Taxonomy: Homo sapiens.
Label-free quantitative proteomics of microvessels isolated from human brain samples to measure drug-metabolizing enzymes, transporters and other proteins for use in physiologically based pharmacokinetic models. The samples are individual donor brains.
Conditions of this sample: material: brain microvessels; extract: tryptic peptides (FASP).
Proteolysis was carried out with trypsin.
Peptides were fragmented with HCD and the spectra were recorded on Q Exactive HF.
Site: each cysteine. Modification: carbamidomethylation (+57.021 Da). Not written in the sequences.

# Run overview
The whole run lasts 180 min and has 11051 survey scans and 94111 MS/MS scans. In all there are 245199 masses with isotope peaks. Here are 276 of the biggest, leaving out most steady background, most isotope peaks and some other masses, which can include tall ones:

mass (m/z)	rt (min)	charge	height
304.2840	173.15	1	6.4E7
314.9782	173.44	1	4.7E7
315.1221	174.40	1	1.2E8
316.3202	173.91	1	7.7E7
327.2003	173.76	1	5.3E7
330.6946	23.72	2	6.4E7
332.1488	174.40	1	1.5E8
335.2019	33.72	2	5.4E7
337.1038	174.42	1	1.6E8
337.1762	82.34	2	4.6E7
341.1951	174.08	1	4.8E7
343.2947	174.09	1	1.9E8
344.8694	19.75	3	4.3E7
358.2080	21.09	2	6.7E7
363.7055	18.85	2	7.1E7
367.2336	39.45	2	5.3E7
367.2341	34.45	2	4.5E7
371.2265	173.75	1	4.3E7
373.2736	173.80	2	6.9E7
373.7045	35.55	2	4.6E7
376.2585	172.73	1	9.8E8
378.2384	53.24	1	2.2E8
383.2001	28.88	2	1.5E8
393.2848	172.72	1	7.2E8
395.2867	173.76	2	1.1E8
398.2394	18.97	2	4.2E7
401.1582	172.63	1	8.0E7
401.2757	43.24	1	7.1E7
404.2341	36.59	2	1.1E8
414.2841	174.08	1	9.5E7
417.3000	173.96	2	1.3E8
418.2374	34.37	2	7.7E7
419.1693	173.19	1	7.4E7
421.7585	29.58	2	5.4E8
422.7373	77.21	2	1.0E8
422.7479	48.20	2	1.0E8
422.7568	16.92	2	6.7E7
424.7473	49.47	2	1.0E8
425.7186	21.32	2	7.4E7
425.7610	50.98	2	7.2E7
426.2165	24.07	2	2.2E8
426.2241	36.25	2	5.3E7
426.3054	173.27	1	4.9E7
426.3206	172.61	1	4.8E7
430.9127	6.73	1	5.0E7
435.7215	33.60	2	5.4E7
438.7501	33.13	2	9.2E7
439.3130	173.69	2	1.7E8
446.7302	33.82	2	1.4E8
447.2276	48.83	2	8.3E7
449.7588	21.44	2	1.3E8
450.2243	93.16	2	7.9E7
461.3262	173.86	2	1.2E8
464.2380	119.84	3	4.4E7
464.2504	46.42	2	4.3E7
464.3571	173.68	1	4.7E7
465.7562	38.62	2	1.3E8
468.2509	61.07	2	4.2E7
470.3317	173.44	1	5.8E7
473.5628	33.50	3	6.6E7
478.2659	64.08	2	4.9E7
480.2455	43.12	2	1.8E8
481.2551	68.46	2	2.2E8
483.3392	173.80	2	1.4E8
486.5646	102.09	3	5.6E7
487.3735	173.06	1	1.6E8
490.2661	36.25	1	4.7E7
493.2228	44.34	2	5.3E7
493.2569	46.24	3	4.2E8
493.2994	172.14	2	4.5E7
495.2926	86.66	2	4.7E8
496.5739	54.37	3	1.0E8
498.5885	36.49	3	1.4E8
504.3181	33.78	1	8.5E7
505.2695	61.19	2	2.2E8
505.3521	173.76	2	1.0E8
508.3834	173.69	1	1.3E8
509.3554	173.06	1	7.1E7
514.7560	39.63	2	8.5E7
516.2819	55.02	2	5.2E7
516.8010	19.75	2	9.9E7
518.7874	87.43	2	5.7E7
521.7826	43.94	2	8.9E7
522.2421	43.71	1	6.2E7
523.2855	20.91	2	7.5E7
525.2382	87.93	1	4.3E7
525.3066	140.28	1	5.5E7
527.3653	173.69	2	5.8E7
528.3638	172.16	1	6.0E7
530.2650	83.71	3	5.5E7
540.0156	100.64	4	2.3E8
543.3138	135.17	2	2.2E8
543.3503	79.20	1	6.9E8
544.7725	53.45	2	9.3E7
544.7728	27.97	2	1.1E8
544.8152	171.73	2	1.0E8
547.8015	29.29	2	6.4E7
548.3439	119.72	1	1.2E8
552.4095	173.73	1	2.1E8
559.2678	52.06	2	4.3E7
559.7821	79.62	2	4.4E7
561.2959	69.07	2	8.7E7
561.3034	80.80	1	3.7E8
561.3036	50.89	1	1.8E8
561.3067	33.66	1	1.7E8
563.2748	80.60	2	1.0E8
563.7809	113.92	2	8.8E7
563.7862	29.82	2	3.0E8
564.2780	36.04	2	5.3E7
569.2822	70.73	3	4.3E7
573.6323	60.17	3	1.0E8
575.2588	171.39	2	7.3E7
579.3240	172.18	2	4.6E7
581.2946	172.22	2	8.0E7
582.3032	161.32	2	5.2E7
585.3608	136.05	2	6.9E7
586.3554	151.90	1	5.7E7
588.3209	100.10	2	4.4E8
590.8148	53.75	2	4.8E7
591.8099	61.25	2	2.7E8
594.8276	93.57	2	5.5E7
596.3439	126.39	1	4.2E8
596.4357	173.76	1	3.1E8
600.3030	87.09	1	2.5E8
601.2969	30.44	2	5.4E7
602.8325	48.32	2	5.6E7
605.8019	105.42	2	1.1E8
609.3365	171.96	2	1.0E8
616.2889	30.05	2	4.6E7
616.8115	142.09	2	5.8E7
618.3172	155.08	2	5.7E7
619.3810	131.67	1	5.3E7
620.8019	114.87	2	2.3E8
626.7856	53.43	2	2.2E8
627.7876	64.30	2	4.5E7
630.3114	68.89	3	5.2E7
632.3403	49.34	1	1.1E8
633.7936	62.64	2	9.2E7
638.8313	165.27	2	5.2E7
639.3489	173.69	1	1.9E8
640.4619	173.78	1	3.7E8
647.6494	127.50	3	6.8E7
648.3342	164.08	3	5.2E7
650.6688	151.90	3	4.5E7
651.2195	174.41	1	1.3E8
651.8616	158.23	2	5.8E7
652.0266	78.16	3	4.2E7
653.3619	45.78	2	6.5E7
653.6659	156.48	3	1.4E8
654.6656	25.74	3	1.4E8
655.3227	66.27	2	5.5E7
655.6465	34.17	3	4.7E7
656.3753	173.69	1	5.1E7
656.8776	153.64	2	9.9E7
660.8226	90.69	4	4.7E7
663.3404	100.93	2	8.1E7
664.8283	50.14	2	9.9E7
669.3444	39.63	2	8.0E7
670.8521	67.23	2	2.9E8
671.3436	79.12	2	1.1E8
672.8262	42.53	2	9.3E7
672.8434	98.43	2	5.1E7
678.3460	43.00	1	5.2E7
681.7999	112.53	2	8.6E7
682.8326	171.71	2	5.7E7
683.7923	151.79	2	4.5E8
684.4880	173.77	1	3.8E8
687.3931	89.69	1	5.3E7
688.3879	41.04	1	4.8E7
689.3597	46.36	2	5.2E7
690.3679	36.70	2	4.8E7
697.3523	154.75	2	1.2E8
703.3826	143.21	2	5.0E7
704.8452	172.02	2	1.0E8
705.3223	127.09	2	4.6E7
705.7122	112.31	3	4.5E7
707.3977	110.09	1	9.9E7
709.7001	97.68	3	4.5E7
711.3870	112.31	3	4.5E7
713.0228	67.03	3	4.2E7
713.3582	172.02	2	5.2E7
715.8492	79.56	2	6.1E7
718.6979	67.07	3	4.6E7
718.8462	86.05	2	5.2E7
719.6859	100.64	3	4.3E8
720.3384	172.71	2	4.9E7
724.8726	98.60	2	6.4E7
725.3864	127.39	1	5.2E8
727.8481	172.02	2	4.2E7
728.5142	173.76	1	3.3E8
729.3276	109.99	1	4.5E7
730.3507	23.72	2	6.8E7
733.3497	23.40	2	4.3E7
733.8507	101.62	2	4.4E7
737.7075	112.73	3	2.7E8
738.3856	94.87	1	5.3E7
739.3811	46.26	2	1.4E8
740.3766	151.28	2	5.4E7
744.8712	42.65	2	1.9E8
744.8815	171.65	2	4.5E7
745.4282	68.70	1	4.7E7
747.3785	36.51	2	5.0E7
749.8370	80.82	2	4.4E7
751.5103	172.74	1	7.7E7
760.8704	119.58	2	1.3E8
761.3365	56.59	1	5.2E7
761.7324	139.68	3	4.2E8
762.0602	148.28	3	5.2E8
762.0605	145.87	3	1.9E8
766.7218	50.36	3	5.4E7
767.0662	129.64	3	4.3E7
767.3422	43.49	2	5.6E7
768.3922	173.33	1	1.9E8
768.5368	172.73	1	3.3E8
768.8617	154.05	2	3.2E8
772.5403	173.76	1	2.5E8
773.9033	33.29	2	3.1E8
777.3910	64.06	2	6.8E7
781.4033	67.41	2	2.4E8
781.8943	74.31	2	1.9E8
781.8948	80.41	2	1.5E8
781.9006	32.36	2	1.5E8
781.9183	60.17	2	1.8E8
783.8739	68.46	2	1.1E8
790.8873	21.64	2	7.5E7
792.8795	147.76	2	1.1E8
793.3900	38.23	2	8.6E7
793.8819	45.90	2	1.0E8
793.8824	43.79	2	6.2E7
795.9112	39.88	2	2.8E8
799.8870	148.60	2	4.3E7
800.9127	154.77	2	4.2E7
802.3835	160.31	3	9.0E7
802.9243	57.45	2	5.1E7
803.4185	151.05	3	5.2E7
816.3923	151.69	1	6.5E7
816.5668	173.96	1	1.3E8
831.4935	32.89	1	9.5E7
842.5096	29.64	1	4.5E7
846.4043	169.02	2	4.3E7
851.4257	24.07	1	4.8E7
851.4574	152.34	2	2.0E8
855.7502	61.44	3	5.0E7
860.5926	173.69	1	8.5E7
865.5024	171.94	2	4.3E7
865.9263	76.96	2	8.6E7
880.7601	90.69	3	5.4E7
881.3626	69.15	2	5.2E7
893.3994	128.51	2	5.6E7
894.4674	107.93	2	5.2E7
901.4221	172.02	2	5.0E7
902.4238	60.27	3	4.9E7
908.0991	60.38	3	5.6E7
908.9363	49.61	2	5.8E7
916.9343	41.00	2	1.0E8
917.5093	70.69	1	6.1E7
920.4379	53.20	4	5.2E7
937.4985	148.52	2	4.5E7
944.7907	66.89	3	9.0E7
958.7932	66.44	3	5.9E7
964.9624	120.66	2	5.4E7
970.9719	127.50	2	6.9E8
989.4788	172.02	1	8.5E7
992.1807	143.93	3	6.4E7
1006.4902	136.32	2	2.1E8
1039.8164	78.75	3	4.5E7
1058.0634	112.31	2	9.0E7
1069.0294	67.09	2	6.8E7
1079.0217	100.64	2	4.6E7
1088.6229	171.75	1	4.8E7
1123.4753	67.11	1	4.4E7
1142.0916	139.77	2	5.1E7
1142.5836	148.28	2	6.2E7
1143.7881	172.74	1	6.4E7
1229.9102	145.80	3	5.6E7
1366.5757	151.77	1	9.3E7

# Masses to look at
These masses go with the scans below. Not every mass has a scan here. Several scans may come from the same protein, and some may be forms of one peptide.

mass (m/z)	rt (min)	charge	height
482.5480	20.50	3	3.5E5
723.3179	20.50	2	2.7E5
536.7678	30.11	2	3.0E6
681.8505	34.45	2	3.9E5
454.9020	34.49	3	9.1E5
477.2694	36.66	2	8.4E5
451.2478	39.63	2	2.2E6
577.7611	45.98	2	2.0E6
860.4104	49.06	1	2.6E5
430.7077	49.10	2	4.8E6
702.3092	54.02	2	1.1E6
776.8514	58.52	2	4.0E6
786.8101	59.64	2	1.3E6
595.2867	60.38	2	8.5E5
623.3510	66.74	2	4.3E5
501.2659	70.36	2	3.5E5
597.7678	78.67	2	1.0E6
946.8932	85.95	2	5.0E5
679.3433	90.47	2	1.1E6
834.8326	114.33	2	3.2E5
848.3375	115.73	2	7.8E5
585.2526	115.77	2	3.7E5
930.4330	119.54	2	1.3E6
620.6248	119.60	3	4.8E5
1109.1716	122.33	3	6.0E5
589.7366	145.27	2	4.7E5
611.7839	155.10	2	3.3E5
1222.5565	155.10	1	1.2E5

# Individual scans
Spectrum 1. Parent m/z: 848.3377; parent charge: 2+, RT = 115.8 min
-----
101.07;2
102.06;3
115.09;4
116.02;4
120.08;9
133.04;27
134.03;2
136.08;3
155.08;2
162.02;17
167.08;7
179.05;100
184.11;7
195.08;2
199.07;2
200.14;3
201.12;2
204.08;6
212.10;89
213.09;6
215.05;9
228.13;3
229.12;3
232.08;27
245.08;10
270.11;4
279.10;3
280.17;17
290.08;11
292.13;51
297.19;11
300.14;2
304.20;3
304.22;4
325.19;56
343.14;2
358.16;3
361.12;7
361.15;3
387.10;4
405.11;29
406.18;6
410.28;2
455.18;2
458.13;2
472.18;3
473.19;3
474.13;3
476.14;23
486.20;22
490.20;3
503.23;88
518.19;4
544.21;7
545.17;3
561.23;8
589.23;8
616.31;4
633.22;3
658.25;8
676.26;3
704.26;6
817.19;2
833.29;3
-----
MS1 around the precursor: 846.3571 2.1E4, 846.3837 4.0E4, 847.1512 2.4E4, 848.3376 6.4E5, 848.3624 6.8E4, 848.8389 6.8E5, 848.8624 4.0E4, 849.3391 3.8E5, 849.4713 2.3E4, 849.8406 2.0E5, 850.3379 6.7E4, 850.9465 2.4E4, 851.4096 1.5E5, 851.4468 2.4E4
First choice: ACEDIDECSLPNIC
Posterior probability: 99%
Other possibilities: nothing close
Peaks accounted for: E immonium (102.06), C(cam) immonium (133.04), y1 (179.05), int. PN-CO (184.11), int. NI-CO (200.14), int. SL (201.12), a2 (204.08), int. PN (212.10), int. NI (228.13), int. DI (229.12), b2 (232.08), int. ED (245.08), int. CE (290.08), y2 (292.13), int. LPN (325.19), int. CSL-H2O (343.14), int. EDI (358.16), b3 (361.12), int. CSL (361.15), int. CED-H2O (387.10), int. CED (405.11), y3 (406.18), b4-H2O (458.13), int. EDID (473.19), b4 (476.14), y4-NH3 (486.20), int. ECSL (490.20), y4 (503.23), int. CEDI (518.19), a5 (561.23), b5 (589.23), y5 (616.31), a6 (676.26), b6 (704.26), b7 (833.29)

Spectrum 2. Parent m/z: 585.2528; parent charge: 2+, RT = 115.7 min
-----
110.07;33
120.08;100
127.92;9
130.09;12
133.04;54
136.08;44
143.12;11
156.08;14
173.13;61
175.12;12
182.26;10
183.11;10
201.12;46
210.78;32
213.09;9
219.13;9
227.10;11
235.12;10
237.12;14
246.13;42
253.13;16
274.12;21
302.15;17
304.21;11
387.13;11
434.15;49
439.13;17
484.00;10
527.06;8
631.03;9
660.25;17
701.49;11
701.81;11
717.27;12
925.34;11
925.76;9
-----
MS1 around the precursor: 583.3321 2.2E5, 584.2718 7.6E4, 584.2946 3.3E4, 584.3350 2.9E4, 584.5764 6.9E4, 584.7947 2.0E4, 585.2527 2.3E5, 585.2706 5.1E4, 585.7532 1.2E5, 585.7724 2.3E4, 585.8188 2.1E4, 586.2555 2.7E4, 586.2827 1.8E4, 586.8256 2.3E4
First choice: CLCPEGFSLS
Posterior probability: 99%
Other possibilities: nothing close
Peaks accounted for: F immonium (120.08), a1 (133.04), y2-H2O (201.12), y2 (219.13), int. PE (227.10), a2 (246.13), b2 (274.12), int. CPE (387.13), b3 (434.15), b5 (660.25), b6 (717.27)

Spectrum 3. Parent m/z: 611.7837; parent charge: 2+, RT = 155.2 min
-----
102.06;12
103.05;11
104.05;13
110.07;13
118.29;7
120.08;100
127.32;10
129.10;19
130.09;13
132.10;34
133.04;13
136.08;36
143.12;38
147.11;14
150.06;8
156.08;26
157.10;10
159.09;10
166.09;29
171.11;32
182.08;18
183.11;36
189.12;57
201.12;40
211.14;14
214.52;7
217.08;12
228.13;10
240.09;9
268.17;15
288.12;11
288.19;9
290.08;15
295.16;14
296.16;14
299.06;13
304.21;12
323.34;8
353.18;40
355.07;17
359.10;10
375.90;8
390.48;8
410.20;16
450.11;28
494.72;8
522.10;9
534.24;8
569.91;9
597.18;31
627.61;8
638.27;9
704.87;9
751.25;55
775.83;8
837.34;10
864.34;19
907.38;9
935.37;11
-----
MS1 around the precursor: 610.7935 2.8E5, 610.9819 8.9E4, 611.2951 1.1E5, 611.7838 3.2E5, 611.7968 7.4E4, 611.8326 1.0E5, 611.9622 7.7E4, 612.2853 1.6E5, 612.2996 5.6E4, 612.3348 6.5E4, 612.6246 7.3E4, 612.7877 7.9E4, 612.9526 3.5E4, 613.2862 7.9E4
First choice: CECFPGLAVGL
Posterior probability: 99%
Other possibilities: nothing close
Peaks accounted for: E immonium (102.06), F immonium (120.08), y1 (132.10), a1 (133.04), y2-H2O (171.11), y2 (189.12), int. AVG (228.13), int. PGL (268.17), y3 (288.19), b2 (290.08), b3 (450.11), b4 (597.18), b6 (751.25), b7 (864.34), a8 (907.38), b8 (935.37)

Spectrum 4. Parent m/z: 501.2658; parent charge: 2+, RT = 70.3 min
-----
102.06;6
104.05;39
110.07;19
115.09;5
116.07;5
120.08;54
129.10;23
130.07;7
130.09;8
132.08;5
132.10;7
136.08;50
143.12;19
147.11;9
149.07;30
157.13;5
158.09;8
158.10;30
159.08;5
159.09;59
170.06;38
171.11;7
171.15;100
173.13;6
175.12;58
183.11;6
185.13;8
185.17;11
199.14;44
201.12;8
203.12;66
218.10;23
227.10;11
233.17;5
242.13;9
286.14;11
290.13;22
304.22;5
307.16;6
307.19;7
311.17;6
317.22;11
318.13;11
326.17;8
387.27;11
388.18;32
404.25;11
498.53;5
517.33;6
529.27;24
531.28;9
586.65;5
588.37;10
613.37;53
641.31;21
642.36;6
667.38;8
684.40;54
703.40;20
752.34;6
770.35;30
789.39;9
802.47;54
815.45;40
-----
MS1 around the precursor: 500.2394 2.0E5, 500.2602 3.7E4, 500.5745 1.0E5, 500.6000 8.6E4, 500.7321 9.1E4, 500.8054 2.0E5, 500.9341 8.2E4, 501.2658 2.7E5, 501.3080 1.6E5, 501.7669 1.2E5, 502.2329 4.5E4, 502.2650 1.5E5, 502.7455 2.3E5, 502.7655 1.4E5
First choice: WMAPEVLR
Posterior probability: 50%
Other possibilities: WMAPEVIR [50%]
These differ only by I and L, which have the same mass.
Peaks accounted for (first sequence): E immonium (102.06), M immonium (104.05), y1-NH3 (158.09), W immonium (159.09), y1 (175.12), a2 (290.13), y5 2+ (307.19), b2 (318.13), int. PEV (326.17), y3 (387.27), y5 (613.37), y6-NH3 (667.38), y6 (684.40), y7 (815.45)

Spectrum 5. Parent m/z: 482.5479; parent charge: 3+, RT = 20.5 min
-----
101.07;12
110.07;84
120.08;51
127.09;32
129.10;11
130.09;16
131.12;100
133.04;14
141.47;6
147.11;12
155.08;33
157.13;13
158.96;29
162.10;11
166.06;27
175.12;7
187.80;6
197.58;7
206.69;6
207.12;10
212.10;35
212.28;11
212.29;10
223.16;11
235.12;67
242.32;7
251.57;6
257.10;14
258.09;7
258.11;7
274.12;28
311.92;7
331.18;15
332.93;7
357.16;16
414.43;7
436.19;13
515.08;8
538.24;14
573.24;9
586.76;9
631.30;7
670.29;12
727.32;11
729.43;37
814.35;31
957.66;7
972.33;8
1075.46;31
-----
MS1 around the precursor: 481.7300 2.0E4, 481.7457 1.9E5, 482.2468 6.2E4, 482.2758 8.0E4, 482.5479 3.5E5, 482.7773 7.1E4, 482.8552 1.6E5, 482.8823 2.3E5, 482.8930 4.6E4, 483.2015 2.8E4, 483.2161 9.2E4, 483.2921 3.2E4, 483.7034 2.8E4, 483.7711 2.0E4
First choice: LCPGGFSGPHCEK
Posterior probability: 99%
Other possibilities: nothing close
Peaks accounted for: H immonium (110.07), F immonium (120.08), y1-H2O (129.10), y1-NH3 (130.09), C(cam) immonium (133.04), y1 (147.11), int. PGG (212.10), b2 (274.12), y3 (436.19), y10 2+ (538.24), y4 (573.24), y11 2+ (586.76), y5 (670.29), y6 (727.32), y7 (814.35), y10 (1075.46)

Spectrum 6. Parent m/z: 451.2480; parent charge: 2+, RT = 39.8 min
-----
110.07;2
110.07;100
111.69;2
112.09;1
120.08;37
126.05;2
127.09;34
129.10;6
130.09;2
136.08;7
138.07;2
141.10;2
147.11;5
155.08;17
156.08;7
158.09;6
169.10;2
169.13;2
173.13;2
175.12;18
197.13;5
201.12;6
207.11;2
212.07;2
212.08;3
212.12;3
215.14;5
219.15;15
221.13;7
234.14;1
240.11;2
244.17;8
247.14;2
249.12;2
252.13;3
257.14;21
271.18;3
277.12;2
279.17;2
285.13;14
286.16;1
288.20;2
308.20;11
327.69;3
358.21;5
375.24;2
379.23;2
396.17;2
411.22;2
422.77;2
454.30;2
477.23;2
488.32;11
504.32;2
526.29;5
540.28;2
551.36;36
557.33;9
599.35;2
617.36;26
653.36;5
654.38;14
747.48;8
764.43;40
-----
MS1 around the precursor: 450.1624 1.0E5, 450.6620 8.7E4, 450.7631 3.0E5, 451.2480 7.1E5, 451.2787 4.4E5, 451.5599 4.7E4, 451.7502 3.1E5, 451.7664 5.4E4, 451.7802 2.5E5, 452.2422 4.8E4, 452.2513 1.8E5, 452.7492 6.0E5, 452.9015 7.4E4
First choice: HFELSLR
Posterior probability: 99%
Other possibilities: nothing close
Peaks accounted for: H immonium (110.07), R-NH3 immonium (112.09), F immonium (120.08), y1-NH3 (158.09), int. LS-CO (173.13), y1 (175.12), int. LS (201.12), int. FE-CO (249.12), a2 (257.14), y2-NH3 (271.18), int. FE (277.12), b2 (285.13), y2 (288.20), y3-NH3 (358.21), y3 (375.24), b3-H2O (396.17), int. FELS (477.23), y4 (488.32), y5-H2O (599.35), y5 (617.36), y6 (764.43)

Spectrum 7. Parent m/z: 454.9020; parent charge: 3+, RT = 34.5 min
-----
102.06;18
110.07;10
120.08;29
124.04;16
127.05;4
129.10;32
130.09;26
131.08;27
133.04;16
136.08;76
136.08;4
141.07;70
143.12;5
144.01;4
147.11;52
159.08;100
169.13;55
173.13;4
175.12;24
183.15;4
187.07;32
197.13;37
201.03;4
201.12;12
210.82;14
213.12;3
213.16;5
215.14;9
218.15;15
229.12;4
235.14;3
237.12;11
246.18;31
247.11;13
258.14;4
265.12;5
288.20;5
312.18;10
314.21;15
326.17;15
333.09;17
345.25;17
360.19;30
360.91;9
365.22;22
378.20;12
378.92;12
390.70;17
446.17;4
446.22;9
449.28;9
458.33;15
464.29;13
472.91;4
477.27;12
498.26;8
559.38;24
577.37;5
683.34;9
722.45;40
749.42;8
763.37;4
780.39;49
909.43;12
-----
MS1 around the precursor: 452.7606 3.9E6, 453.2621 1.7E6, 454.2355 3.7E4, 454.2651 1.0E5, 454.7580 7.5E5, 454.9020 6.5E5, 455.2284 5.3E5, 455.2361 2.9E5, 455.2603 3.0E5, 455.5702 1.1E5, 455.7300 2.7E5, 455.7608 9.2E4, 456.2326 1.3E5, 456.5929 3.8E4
First choice: SAVPVEPGQWHR
Posterior probability: 99%
Other possibilities: nothing close
Peaks accounted for: E immonium (102.06), H immonium (110.07), a2 (131.08), b2-H2O (141.07), b2 (159.08), y1 (175.12), b3 (258.14), y2 (312.18), int. PVE (326.17), y6 2+ (390.70), y7-H2O 2+ (446.22), y3 (498.26), y5 (683.34), y6-NH3 (763.37), y6 (780.39), y7 (909.43)

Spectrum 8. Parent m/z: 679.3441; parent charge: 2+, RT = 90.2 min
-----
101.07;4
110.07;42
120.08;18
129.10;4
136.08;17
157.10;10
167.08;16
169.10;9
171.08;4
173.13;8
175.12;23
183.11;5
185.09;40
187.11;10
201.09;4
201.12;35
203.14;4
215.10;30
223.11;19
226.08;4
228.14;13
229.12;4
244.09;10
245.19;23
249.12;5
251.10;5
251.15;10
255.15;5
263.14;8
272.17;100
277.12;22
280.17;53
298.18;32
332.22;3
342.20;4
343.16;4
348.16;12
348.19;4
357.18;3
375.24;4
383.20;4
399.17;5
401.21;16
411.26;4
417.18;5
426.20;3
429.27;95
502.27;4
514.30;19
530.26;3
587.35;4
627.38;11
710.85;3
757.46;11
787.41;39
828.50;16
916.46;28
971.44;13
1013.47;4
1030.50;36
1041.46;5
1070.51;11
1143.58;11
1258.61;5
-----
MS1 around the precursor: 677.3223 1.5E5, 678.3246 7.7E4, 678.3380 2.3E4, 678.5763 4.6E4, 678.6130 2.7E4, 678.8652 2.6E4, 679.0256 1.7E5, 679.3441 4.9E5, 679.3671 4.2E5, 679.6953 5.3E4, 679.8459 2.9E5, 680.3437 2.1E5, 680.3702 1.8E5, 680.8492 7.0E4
First choice: VDINECLLEPR
Posterior probability: 99%
Other possibilities: nothing close
Peaks accounted for: y1 (175.12), a2 (187.11), b2 (215.10), y2-NH3 (255.15), y2 (272.17), int. DIN (343.16), int. INE (357.18), y3-H2O (383.20), y3 (401.21), y4 (514.30), y5 (627.38), y6 (787.41), y7 (916.46), y8-NH3 (1013.47), y8 (1030.50), y9 (1143.58), y10 (1258.61)

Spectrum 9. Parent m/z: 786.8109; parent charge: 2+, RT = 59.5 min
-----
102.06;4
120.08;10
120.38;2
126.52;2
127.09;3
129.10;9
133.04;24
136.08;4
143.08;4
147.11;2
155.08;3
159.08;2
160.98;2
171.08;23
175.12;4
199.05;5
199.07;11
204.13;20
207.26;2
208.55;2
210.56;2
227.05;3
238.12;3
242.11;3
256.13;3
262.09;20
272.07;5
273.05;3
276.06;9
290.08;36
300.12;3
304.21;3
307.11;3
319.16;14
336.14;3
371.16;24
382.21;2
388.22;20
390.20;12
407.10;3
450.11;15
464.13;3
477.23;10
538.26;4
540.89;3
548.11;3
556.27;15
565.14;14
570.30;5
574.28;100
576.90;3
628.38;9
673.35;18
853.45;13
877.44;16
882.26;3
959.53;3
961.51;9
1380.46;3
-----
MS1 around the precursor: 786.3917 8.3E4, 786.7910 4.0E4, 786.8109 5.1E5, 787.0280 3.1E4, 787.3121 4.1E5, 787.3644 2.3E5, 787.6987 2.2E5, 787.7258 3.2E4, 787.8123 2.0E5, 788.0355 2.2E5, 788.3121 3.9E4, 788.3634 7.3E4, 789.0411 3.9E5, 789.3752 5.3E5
First choice: CECDMGFVPSADGK
Posterior probability: 99%
Other possibilities: nothing close
Peaks accounted for: E immonium (102.06), F immonium (120.08), y1-H2O (129.10), a1 (133.04), y1 (147.11), int. SA (159.08), y2 (204.13), int. PSA-H2O (238.12), int. PSA (256.13), a2 (262.09), b2-H2O (272.07), int. CD (276.06), b2 (290.08), y3 (319.16), int. MGF (336.14), int. PSAD (371.16), y4 (390.20), int. CDM (407.10), b3 (450.11), int. CDMG (464.13), y5 (477.23), y6-H2O (556.27), b4 (565.14), y6 (574.28), y7 (673.35), y9 (877.44), b7-H2O (882.26)

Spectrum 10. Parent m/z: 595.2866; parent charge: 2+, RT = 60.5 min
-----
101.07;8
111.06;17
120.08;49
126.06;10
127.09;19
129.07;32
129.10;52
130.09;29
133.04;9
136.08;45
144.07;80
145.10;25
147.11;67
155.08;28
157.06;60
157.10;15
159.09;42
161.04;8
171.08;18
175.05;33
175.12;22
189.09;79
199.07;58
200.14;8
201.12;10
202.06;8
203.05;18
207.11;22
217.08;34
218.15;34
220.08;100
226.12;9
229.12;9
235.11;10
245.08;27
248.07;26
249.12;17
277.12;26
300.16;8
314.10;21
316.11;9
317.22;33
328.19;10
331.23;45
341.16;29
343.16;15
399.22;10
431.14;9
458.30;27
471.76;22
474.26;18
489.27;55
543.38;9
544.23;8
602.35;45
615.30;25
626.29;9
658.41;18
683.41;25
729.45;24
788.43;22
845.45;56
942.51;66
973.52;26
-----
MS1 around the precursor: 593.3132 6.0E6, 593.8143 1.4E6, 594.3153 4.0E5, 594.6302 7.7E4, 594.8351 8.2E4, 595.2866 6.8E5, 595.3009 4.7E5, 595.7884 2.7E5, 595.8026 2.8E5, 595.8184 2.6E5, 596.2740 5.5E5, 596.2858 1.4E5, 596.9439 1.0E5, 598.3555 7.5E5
First choice: CSPGWIGDGIK
Posterior probability: 99%
Other possibilities: nothing close
Peaks accounted for: y1-H2O (129.10), y1-NH3 (130.09), a1 (133.04), y1 (147.11), W immonium (159.09), a2 (220.08), b2 (248.07), y3 (317.22), int. PGW (341.16), int. IGDG (343.16), y9 2+ (471.76), y5 (489.27), y6 (602.35), int. PGWIGD (626.29), y7 (788.43), y8 (845.45), y9 (942.51)

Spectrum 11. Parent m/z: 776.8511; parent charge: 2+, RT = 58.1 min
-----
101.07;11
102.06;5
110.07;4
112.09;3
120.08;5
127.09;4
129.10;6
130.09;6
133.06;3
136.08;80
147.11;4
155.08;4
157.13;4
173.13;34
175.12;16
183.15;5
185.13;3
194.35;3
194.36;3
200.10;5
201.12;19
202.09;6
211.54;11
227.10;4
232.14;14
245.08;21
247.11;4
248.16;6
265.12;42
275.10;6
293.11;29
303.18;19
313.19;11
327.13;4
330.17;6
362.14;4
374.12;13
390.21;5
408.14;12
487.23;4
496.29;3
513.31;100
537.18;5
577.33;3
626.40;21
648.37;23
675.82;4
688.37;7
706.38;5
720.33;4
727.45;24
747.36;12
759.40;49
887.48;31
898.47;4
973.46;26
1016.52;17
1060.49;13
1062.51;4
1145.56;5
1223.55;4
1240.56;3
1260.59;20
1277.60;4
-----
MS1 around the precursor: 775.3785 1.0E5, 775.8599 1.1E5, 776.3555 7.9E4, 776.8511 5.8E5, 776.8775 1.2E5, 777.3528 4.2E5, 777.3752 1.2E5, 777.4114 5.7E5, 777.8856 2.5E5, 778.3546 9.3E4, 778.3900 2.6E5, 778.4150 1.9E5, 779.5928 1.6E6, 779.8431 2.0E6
First choice: YEDEECTLPIAGR
Posterior probability: 99%
Other possibilities: nothing close
Peaks accounted for: E immonium (102.06), R-NH3 immonium (112.09), Y immonium (136.08), int. IA-CO (157.13), y1 (175.12), int. IA (185.13), y2 (232.14), int. ED (245.08), a2 (265.12), b2-H2O (275.10), b2 (293.11), y3 (303.18), int. EDE (374.12), b3 (408.14), y5-NH3 (496.29), y5 (513.31), b4 (537.18), y6 (626.40), y7 (727.45), y8 (887.48), y9 (1016.52), y10 (1145.56), y11 (1260.59)

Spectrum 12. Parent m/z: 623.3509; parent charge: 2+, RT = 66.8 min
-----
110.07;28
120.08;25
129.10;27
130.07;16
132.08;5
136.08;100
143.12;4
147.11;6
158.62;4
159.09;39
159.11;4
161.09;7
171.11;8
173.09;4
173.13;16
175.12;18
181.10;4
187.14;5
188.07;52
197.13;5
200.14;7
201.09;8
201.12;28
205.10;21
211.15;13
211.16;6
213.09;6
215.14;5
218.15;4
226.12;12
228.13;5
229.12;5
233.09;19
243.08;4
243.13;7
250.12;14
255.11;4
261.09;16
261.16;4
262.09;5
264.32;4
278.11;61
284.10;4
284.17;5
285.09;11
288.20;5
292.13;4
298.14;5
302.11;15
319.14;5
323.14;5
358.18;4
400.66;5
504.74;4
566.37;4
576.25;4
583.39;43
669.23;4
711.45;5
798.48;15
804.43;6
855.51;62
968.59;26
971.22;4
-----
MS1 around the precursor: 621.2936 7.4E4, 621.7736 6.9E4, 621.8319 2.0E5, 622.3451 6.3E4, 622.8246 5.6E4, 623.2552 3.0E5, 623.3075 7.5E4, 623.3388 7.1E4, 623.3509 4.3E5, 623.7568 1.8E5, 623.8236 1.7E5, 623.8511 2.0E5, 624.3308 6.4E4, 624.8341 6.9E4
First choice: YNLGSQPVVLR
Posterior probability: 99%
Other possibilities: nothing close
Peaks accounted for: Y immonium (136.08), int. LG-CO (143.12), int. LG (171.11), y1 (175.12), int. PV (197.13), int. NL-CO (200.14), int. QP (226.12), int. NL (228.13), a2 (250.12), b2-NH3 (261.09), b2 (278.11), y2 (288.20), y5-NH3 (566.37), y5 (583.39), y6 (711.45), y7 (798.48), y8 (855.51), y9 (968.59)

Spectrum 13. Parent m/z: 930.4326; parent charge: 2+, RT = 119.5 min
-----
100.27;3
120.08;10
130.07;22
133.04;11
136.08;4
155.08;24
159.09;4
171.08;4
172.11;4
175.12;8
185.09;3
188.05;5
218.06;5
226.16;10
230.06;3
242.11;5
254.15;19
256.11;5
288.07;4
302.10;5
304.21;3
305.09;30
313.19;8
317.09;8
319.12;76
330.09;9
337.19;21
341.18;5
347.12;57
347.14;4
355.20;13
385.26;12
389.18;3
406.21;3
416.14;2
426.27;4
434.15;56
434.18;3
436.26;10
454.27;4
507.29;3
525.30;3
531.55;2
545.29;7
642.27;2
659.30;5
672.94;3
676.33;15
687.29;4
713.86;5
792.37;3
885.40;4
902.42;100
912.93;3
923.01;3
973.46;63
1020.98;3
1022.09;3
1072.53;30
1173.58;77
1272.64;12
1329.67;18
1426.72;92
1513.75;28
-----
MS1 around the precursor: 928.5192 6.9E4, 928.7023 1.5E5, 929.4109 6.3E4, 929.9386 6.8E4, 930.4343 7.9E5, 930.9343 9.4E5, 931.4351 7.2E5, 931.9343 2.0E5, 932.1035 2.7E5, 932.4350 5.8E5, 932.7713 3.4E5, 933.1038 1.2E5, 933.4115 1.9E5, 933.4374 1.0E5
First choice: CWSPGVTVAPEMCPIR
Posterior probability: 99%
Other possibilities: nothing close
Peaks accounted for: a1 (133.04), int. PG (155.08), W immonium (159.09), y1 (175.12), int. SP (185.09), int. SPG (242.11), int. PGV (254.15), a2 (319.12), int. SPGV (341.18), b2 (347.12), int. PGVT (355.20), y3 (385.26), b3-H2O (416.14), b3 (434.15), int. PGVTV (454.27), int. PGVTVA (525.30), y4 (545.29), y5-NH3 (659.30), y5 (676.33), b6 (687.29), y13 2+ (713.86), y7-NH3 (885.40), y7 (902.42), y8 (973.46), y9 (1072.53), y10 (1173.58), y11 (1272.64), y12 (1329.67), y13 (1426.72), y14 (1513.75)

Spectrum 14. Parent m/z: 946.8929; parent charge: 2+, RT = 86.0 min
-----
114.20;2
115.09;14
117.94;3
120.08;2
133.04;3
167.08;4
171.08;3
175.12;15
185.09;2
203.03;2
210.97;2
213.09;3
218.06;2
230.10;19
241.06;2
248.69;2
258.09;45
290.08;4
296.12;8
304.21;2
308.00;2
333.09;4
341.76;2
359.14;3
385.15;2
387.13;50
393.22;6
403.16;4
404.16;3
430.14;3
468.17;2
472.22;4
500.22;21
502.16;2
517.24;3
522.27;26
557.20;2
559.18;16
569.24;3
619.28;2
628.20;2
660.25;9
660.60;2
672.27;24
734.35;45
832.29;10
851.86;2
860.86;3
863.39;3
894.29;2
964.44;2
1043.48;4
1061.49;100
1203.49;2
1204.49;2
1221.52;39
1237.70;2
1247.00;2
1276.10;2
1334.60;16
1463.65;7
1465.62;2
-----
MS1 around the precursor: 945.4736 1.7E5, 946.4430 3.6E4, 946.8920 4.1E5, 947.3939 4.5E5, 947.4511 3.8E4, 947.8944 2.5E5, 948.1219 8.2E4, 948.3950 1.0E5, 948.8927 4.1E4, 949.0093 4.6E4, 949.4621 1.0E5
First choice: GDPCELCPTEPDEAFR
Posterior probability: 99%
Other possibilities: nothing close
Peaks accounted for: F immonium (120.08), C(cam) immonium (133.04), y1 (175.12), int. DP-CO (185.09), int. DP (213.09), int. PC-CO (230.10), int. PC (258.09), int. CE (290.08), int. CPT (359.14), int. CEL-H2O (385.15), int. PCE (387.13), y3 (393.22), int. CEL (403.16), b4 (430.14), int. LCPT (472.22), int. PCEL (500.22), int. DPCE (502.16), y4 (522.27), b5 (559.18), y5-H2O (619.28), int. PCELC (660.25), b6 (672.27), y6 (734.35), b7 (832.29), y14-H2O 2+ (851.86), y14 2+ (860.86), y7 (863.39), y8 (964.44), y9-H2O (1043.48), y9 (1061.49), y10-NH3 (1204.49), y10 (1221.52), y11 (1334.60), y12 (1463.65)

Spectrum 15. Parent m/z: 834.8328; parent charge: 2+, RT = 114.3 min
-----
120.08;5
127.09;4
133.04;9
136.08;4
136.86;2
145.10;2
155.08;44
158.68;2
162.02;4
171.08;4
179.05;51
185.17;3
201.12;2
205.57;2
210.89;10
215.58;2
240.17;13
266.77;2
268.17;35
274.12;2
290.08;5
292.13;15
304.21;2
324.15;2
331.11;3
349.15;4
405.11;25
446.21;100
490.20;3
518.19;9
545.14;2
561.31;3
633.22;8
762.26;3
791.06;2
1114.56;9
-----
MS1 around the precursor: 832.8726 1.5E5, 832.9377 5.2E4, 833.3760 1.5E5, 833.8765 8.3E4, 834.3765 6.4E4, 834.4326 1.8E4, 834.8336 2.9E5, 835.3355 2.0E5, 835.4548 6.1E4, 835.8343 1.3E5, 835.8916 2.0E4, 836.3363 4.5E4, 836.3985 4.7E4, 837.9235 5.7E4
First choice: CEDIDECSTIPGIC
Posterior probability: 99%
Other possibilities: nothing close
Peaks accounted for: int. PG-CO (127.09), a1 (133.04), int. PG (155.08), y1 (179.05), int. IPG (268.17), y2-H2O (274.12), b2 (290.08), y2 (292.13), y3 (349.15), b3 (405.11), y4 (446.21), a4 (490.20), b4 (518.19), b5 (633.22), b6 (762.26)

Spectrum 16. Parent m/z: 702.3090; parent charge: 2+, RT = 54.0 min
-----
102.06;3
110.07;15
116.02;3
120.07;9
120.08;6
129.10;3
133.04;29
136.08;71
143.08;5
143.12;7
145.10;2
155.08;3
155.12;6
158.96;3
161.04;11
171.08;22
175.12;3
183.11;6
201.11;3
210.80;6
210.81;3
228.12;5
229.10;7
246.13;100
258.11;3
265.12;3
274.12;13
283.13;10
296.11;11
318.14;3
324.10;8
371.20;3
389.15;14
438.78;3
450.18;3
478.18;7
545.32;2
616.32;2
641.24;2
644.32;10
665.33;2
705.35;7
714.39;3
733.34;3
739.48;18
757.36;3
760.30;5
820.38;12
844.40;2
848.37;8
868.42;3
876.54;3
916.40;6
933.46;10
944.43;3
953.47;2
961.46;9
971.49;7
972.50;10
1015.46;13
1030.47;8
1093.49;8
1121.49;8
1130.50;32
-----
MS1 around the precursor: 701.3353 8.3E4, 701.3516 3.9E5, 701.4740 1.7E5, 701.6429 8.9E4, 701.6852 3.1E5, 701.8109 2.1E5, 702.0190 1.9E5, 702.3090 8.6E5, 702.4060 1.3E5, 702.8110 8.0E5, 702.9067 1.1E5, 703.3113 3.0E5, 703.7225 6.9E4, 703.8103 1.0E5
First choice: CIDVRPGYCYT
Posterior probability: 99%
Other possibilities: nothing close
Peaks accounted for: y1-H2O (102.06), y1 (120.07), a1 (133.04), Y immonium (136.08), int. PG (155.08), a2 (246.13), y2-H2O (265.12), b2 (274.12), y2 (283.13), int. YC-CO (296.11), int. PGY (318.14), int. YC (324.10), int. DVR (371.20), b3 (389.15), int. PGYC (478.18), a5 (616.32), int. PGYCY (641.24), b5 (644.32), y6 (760.30), y7 (916.40), a8 (933.46), b8-NH3 (944.43), b8 (961.46), y8 (1015.46), a9 (1093.49), b9 (1121.49), y9 (1130.50)

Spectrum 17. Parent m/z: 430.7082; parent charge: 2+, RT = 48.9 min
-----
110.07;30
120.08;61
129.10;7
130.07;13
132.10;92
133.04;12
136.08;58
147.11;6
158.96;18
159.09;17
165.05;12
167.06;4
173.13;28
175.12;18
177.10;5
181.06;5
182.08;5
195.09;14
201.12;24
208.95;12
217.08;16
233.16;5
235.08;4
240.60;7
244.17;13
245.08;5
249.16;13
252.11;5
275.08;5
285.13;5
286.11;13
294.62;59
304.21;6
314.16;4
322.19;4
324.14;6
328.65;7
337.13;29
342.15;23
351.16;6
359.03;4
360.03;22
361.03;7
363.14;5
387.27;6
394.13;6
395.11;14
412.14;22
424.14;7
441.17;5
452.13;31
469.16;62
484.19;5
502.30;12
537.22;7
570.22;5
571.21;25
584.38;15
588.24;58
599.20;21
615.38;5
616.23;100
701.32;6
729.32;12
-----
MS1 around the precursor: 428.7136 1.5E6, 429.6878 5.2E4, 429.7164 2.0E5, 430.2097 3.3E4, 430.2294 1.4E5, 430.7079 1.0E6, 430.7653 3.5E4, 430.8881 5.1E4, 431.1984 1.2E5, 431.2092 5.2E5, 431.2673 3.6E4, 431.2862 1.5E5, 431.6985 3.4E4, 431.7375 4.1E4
First choice: CNHGFIL
Posterior probability: 90%
Other possibilities: nothing close
Peaks accounted for: H immonium (110.07), F immonium (120.08), y1 (132.10), a1 (133.04), int. HG (195.09), b4 2+ (235.08), int. NH (252.11), b2 (275.08), int. HGF (342.15), b3-H2O (394.13), b3-NH3 (395.11), b3 (412.14), a4 (441.17), b4-NH3 (452.13), b4 (469.16), a5 (588.24), b5-NH3 (599.20), b5 (616.23), a6 (701.32), b6 (729.32)

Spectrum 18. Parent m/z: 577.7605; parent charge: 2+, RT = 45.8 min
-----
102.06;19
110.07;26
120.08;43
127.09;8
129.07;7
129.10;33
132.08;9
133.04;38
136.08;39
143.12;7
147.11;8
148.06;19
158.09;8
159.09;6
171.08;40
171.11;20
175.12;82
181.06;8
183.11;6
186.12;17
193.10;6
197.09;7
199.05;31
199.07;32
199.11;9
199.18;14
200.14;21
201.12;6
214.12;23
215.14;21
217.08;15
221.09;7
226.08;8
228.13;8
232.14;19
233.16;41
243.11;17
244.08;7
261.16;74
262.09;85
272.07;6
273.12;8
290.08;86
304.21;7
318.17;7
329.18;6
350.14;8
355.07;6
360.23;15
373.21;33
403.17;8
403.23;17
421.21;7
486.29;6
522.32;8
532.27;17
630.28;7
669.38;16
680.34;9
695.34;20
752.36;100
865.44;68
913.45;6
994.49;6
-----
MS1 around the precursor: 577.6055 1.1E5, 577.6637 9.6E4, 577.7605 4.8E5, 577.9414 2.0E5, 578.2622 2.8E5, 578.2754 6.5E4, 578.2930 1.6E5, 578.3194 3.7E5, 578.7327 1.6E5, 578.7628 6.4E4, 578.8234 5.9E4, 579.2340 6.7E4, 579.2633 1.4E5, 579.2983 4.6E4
First choice: CEIGYELDR
Posterior probability: 99%
Other possibilities: nothing close
Peaks accounted for: E immonium (102.06), a1 (133.04), Y immonium (136.08), int. IG-CO (143.12), y1-NH3 (158.09), int. IG (171.11), y1 (175.12), int. GY-CO (193.10), int. GY (221.09), a2 (262.09), b2-H2O (272.07), y2-NH3 (273.12), b2 (290.08), int. GYE (350.14), b3 (403.17), y3 (403.23), y4 (532.27), y5 (695.34), y6 (752.36), y7 (865.44), y8 (994.49)

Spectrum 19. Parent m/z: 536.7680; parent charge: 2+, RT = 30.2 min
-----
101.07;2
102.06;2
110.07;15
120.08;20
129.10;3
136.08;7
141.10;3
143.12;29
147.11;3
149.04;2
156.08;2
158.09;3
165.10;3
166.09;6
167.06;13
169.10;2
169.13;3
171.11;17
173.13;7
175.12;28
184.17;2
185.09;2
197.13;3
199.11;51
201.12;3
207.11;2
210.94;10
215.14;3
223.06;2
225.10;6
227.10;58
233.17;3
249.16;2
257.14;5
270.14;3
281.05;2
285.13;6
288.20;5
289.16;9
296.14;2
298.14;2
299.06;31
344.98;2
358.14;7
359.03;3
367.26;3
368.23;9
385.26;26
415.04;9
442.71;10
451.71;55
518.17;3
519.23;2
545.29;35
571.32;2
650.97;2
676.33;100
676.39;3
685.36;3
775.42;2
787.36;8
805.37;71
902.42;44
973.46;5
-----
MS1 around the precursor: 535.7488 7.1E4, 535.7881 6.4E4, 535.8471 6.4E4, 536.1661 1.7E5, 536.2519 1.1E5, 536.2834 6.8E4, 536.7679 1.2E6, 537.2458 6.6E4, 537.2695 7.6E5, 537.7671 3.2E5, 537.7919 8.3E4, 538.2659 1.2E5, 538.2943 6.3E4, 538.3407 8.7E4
Relative to scan 13, this peptide measures about 787.33 Da lighter. The peaks in common include that scan's y1, y3, y4, y5, y7 and y8.
First choice: VAPEMCPIR
Posterior probability: 99%
Other possibilities: nothing close
Peaks accounted for: E immonium (102.06), int. AP-CO (141.10), a2 (143.12), y1-NH3 (158.09), int. AP (169.10), b2 (171.11), y1 (175.12), int. PE-CO (199.11), int. PE (227.10), y2 (288.20), int. APE (298.14), int. PEM (358.14), y3-NH3 (368.23), y3 (385.26), y7-H2O 2+ (442.71), y7 2+ (451.71), int. PEMC (518.17), y4 (545.29), y5 (676.33), y6-H2O (787.36), y6 (805.37), y7 (902.42), y8 (973.46)

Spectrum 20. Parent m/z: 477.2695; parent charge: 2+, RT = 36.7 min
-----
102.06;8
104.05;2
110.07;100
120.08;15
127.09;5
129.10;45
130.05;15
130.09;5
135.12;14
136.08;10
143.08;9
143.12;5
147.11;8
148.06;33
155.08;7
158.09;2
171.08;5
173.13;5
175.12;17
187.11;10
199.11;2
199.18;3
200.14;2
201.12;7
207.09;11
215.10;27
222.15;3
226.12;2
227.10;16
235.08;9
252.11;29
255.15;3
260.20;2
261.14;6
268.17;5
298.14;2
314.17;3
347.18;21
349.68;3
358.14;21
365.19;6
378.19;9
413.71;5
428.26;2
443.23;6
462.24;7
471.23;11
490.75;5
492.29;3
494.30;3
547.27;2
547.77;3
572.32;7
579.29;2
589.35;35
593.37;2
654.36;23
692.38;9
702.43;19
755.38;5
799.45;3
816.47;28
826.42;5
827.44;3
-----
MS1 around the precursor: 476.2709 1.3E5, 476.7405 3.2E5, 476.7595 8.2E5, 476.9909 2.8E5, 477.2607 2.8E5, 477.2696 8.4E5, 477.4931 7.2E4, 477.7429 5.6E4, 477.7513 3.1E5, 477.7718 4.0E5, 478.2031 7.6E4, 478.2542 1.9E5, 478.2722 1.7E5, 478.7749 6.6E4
First choice: HNLPGLFR
Posterior probability: 99%
Other possibilities: nothing close
Peaks accounted for: H immonium (110.07), F immonium (120.08), int. PG-CO (127.09), int. PG (155.08), y1-NH3 (158.09), y1 (175.12), b2-NH3 (235.08), b2 (252.11), int. LPG (268.17), b3-H2O (347.18), b3 (365.19), y4 (492.29), y5-NH3 (572.32), y5 (589.35), y6 (702.43), y7-NH3 (799.45), y7 (816.47)

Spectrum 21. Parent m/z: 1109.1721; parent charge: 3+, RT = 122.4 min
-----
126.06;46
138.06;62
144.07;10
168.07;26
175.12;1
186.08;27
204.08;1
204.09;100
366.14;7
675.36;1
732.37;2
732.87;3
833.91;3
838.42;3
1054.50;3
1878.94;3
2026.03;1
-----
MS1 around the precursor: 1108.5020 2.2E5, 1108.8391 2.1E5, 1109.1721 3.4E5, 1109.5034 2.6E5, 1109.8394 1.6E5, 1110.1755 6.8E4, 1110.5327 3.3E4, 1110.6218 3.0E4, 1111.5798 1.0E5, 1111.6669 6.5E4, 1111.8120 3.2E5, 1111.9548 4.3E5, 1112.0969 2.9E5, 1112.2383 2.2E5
First choice: unidentified

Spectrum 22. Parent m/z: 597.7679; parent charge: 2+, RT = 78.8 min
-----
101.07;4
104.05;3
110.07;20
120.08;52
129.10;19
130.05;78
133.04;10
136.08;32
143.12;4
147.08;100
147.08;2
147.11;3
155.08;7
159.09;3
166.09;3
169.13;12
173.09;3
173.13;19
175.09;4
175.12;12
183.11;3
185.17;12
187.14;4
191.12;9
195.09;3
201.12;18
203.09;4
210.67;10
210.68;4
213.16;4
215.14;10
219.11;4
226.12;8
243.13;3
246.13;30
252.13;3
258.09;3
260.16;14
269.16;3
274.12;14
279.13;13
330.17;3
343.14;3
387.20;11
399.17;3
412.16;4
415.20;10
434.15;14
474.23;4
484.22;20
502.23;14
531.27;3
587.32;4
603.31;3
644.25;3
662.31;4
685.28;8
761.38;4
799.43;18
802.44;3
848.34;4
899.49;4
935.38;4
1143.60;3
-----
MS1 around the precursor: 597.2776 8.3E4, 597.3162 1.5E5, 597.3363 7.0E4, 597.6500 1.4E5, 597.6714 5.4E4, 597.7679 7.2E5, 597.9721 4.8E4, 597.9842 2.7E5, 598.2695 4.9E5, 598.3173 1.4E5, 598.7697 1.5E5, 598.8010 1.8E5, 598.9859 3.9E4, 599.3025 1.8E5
First choice: CICPPGYSLQ
Posterior probability: 99%
Other possibilities: nothing close
Peaks accounted for: Q immonium (101.07), y1-NH3 (130.05), a1 (133.04), Y immonium (136.08), y1 (147.08), int. PG (155.08), int. SL-CO (173.13), int. SL-H2O (183.11), int. SL (201.12), y2-NH3 (243.13), a2 (246.13), int. PPG (252.13), int. CP (258.09), y2 (260.16), b2 (274.12), y3-NH3 (330.17), int. CPPG (412.16), int. PPGY (415.20), b3 (434.15), int. PPGYS (502.23), b6 (685.28), y7 (761.38), b7 (848.34), b8 (935.38)

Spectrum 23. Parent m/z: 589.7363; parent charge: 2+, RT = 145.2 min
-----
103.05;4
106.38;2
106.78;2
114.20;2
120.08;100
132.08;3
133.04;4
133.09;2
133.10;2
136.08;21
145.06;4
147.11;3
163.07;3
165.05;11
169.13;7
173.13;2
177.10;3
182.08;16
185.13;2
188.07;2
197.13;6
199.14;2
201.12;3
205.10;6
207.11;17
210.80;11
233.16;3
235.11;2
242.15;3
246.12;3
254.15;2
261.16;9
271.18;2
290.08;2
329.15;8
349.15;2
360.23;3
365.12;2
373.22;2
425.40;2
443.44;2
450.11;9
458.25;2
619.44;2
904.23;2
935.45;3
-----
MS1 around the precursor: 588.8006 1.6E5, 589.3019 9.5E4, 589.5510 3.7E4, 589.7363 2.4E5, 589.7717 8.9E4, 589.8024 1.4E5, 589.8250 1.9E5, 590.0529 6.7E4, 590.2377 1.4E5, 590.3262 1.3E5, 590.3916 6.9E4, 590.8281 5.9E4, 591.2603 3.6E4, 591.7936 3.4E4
First choice: CECPVGFFY
Posterior probability: 25%
Other possibilities: nothing close
Peaks accounted for: F immonium (120.08), a1 (133.04), Y immonium (136.08), int. PV-CO (169.13), int. GF-CO (177.10), y1 (182.08), int. PV (197.13), int. GF (205.10), int. PVG (254.15), b2 (290.08), y2 (329.15), b3 (450.11)

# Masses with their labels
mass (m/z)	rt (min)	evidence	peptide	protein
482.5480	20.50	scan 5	LCPGGFSGPHCEK	AGRN
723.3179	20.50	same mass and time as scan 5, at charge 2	LCPGGFSGPHCEK	AGRN
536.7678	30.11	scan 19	VAPEMCPIR	FBN1
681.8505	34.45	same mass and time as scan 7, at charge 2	SAVPVEPGQWHR	AGRN
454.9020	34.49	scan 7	SAVPVEPGQWHR	AGRN
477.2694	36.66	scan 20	HNLPGLFR	FBN1
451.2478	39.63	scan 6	HFELSLR	AGRN
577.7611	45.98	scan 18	CEIGYELDR	FBN1
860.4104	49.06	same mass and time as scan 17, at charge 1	CNHGFIL	FBN1
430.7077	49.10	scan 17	CNHGFIL	FBN1
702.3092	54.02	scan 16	CIDVRPGYCYT	FBN1
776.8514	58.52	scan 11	YEDEECTLPIAGR	FBN1
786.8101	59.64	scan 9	CECDMGFVPSADGK	FBN1
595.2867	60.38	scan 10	CSPGWIGDGIK	FBN1
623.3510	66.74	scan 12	YNLGSQPVVLR	AGRN
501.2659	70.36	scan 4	WMAPEVLR (I or L uncertain)	TESK2 (or a close relative)
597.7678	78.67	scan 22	CICPPGYSLQ	FBN1
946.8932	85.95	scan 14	GDPCELCPTEPDEAFR	FBN1
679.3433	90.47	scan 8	VDINECLLEPR	FBN1
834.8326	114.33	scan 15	CEDIDECSTIPGIC	FBN1
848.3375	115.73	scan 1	ACEDIDECSLPNIC	FBN1
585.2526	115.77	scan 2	CLCPEGFSLS	FBN1
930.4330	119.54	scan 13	CWSPGVTVAPEMCPIR	FBN1
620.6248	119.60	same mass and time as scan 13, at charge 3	CWSPGVTVAPEMCPIR	FBN1
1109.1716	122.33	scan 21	unlabelled	-
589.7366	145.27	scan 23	CECPVGFFY (only a guess)	FBN1, if the peptide is right
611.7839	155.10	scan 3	CECFPGLAVGL	FBN1
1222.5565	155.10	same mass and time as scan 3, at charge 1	CECFPGLAVGL	FBN1

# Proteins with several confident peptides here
- Scans 1, 2, 3, 8, 9, 10, 11, 13, 14, 15, 16, 17, 18, 19, 20 and 22: 16 peptides of Fibrillin-1 (FBN1, P35555). These scans cover residues 286-299, 328-338, 365-380, 637-647, 962-974, 1350-1360, 1429-1456, 1462-1469, 1472-1480, 1916-1922, 1972-1982, 1998-2007, 2038-2047 and 2093-2108 of its 2871 residues. Scan 23 may belong here too.
- Scans 5, 6, 7 and 12: 4 peptides of Agrin (AGRN, O00468). These scans cover residues 1445-1456, 1846-1858, 1915-1921 and 1955-1965 of its 2068 residues.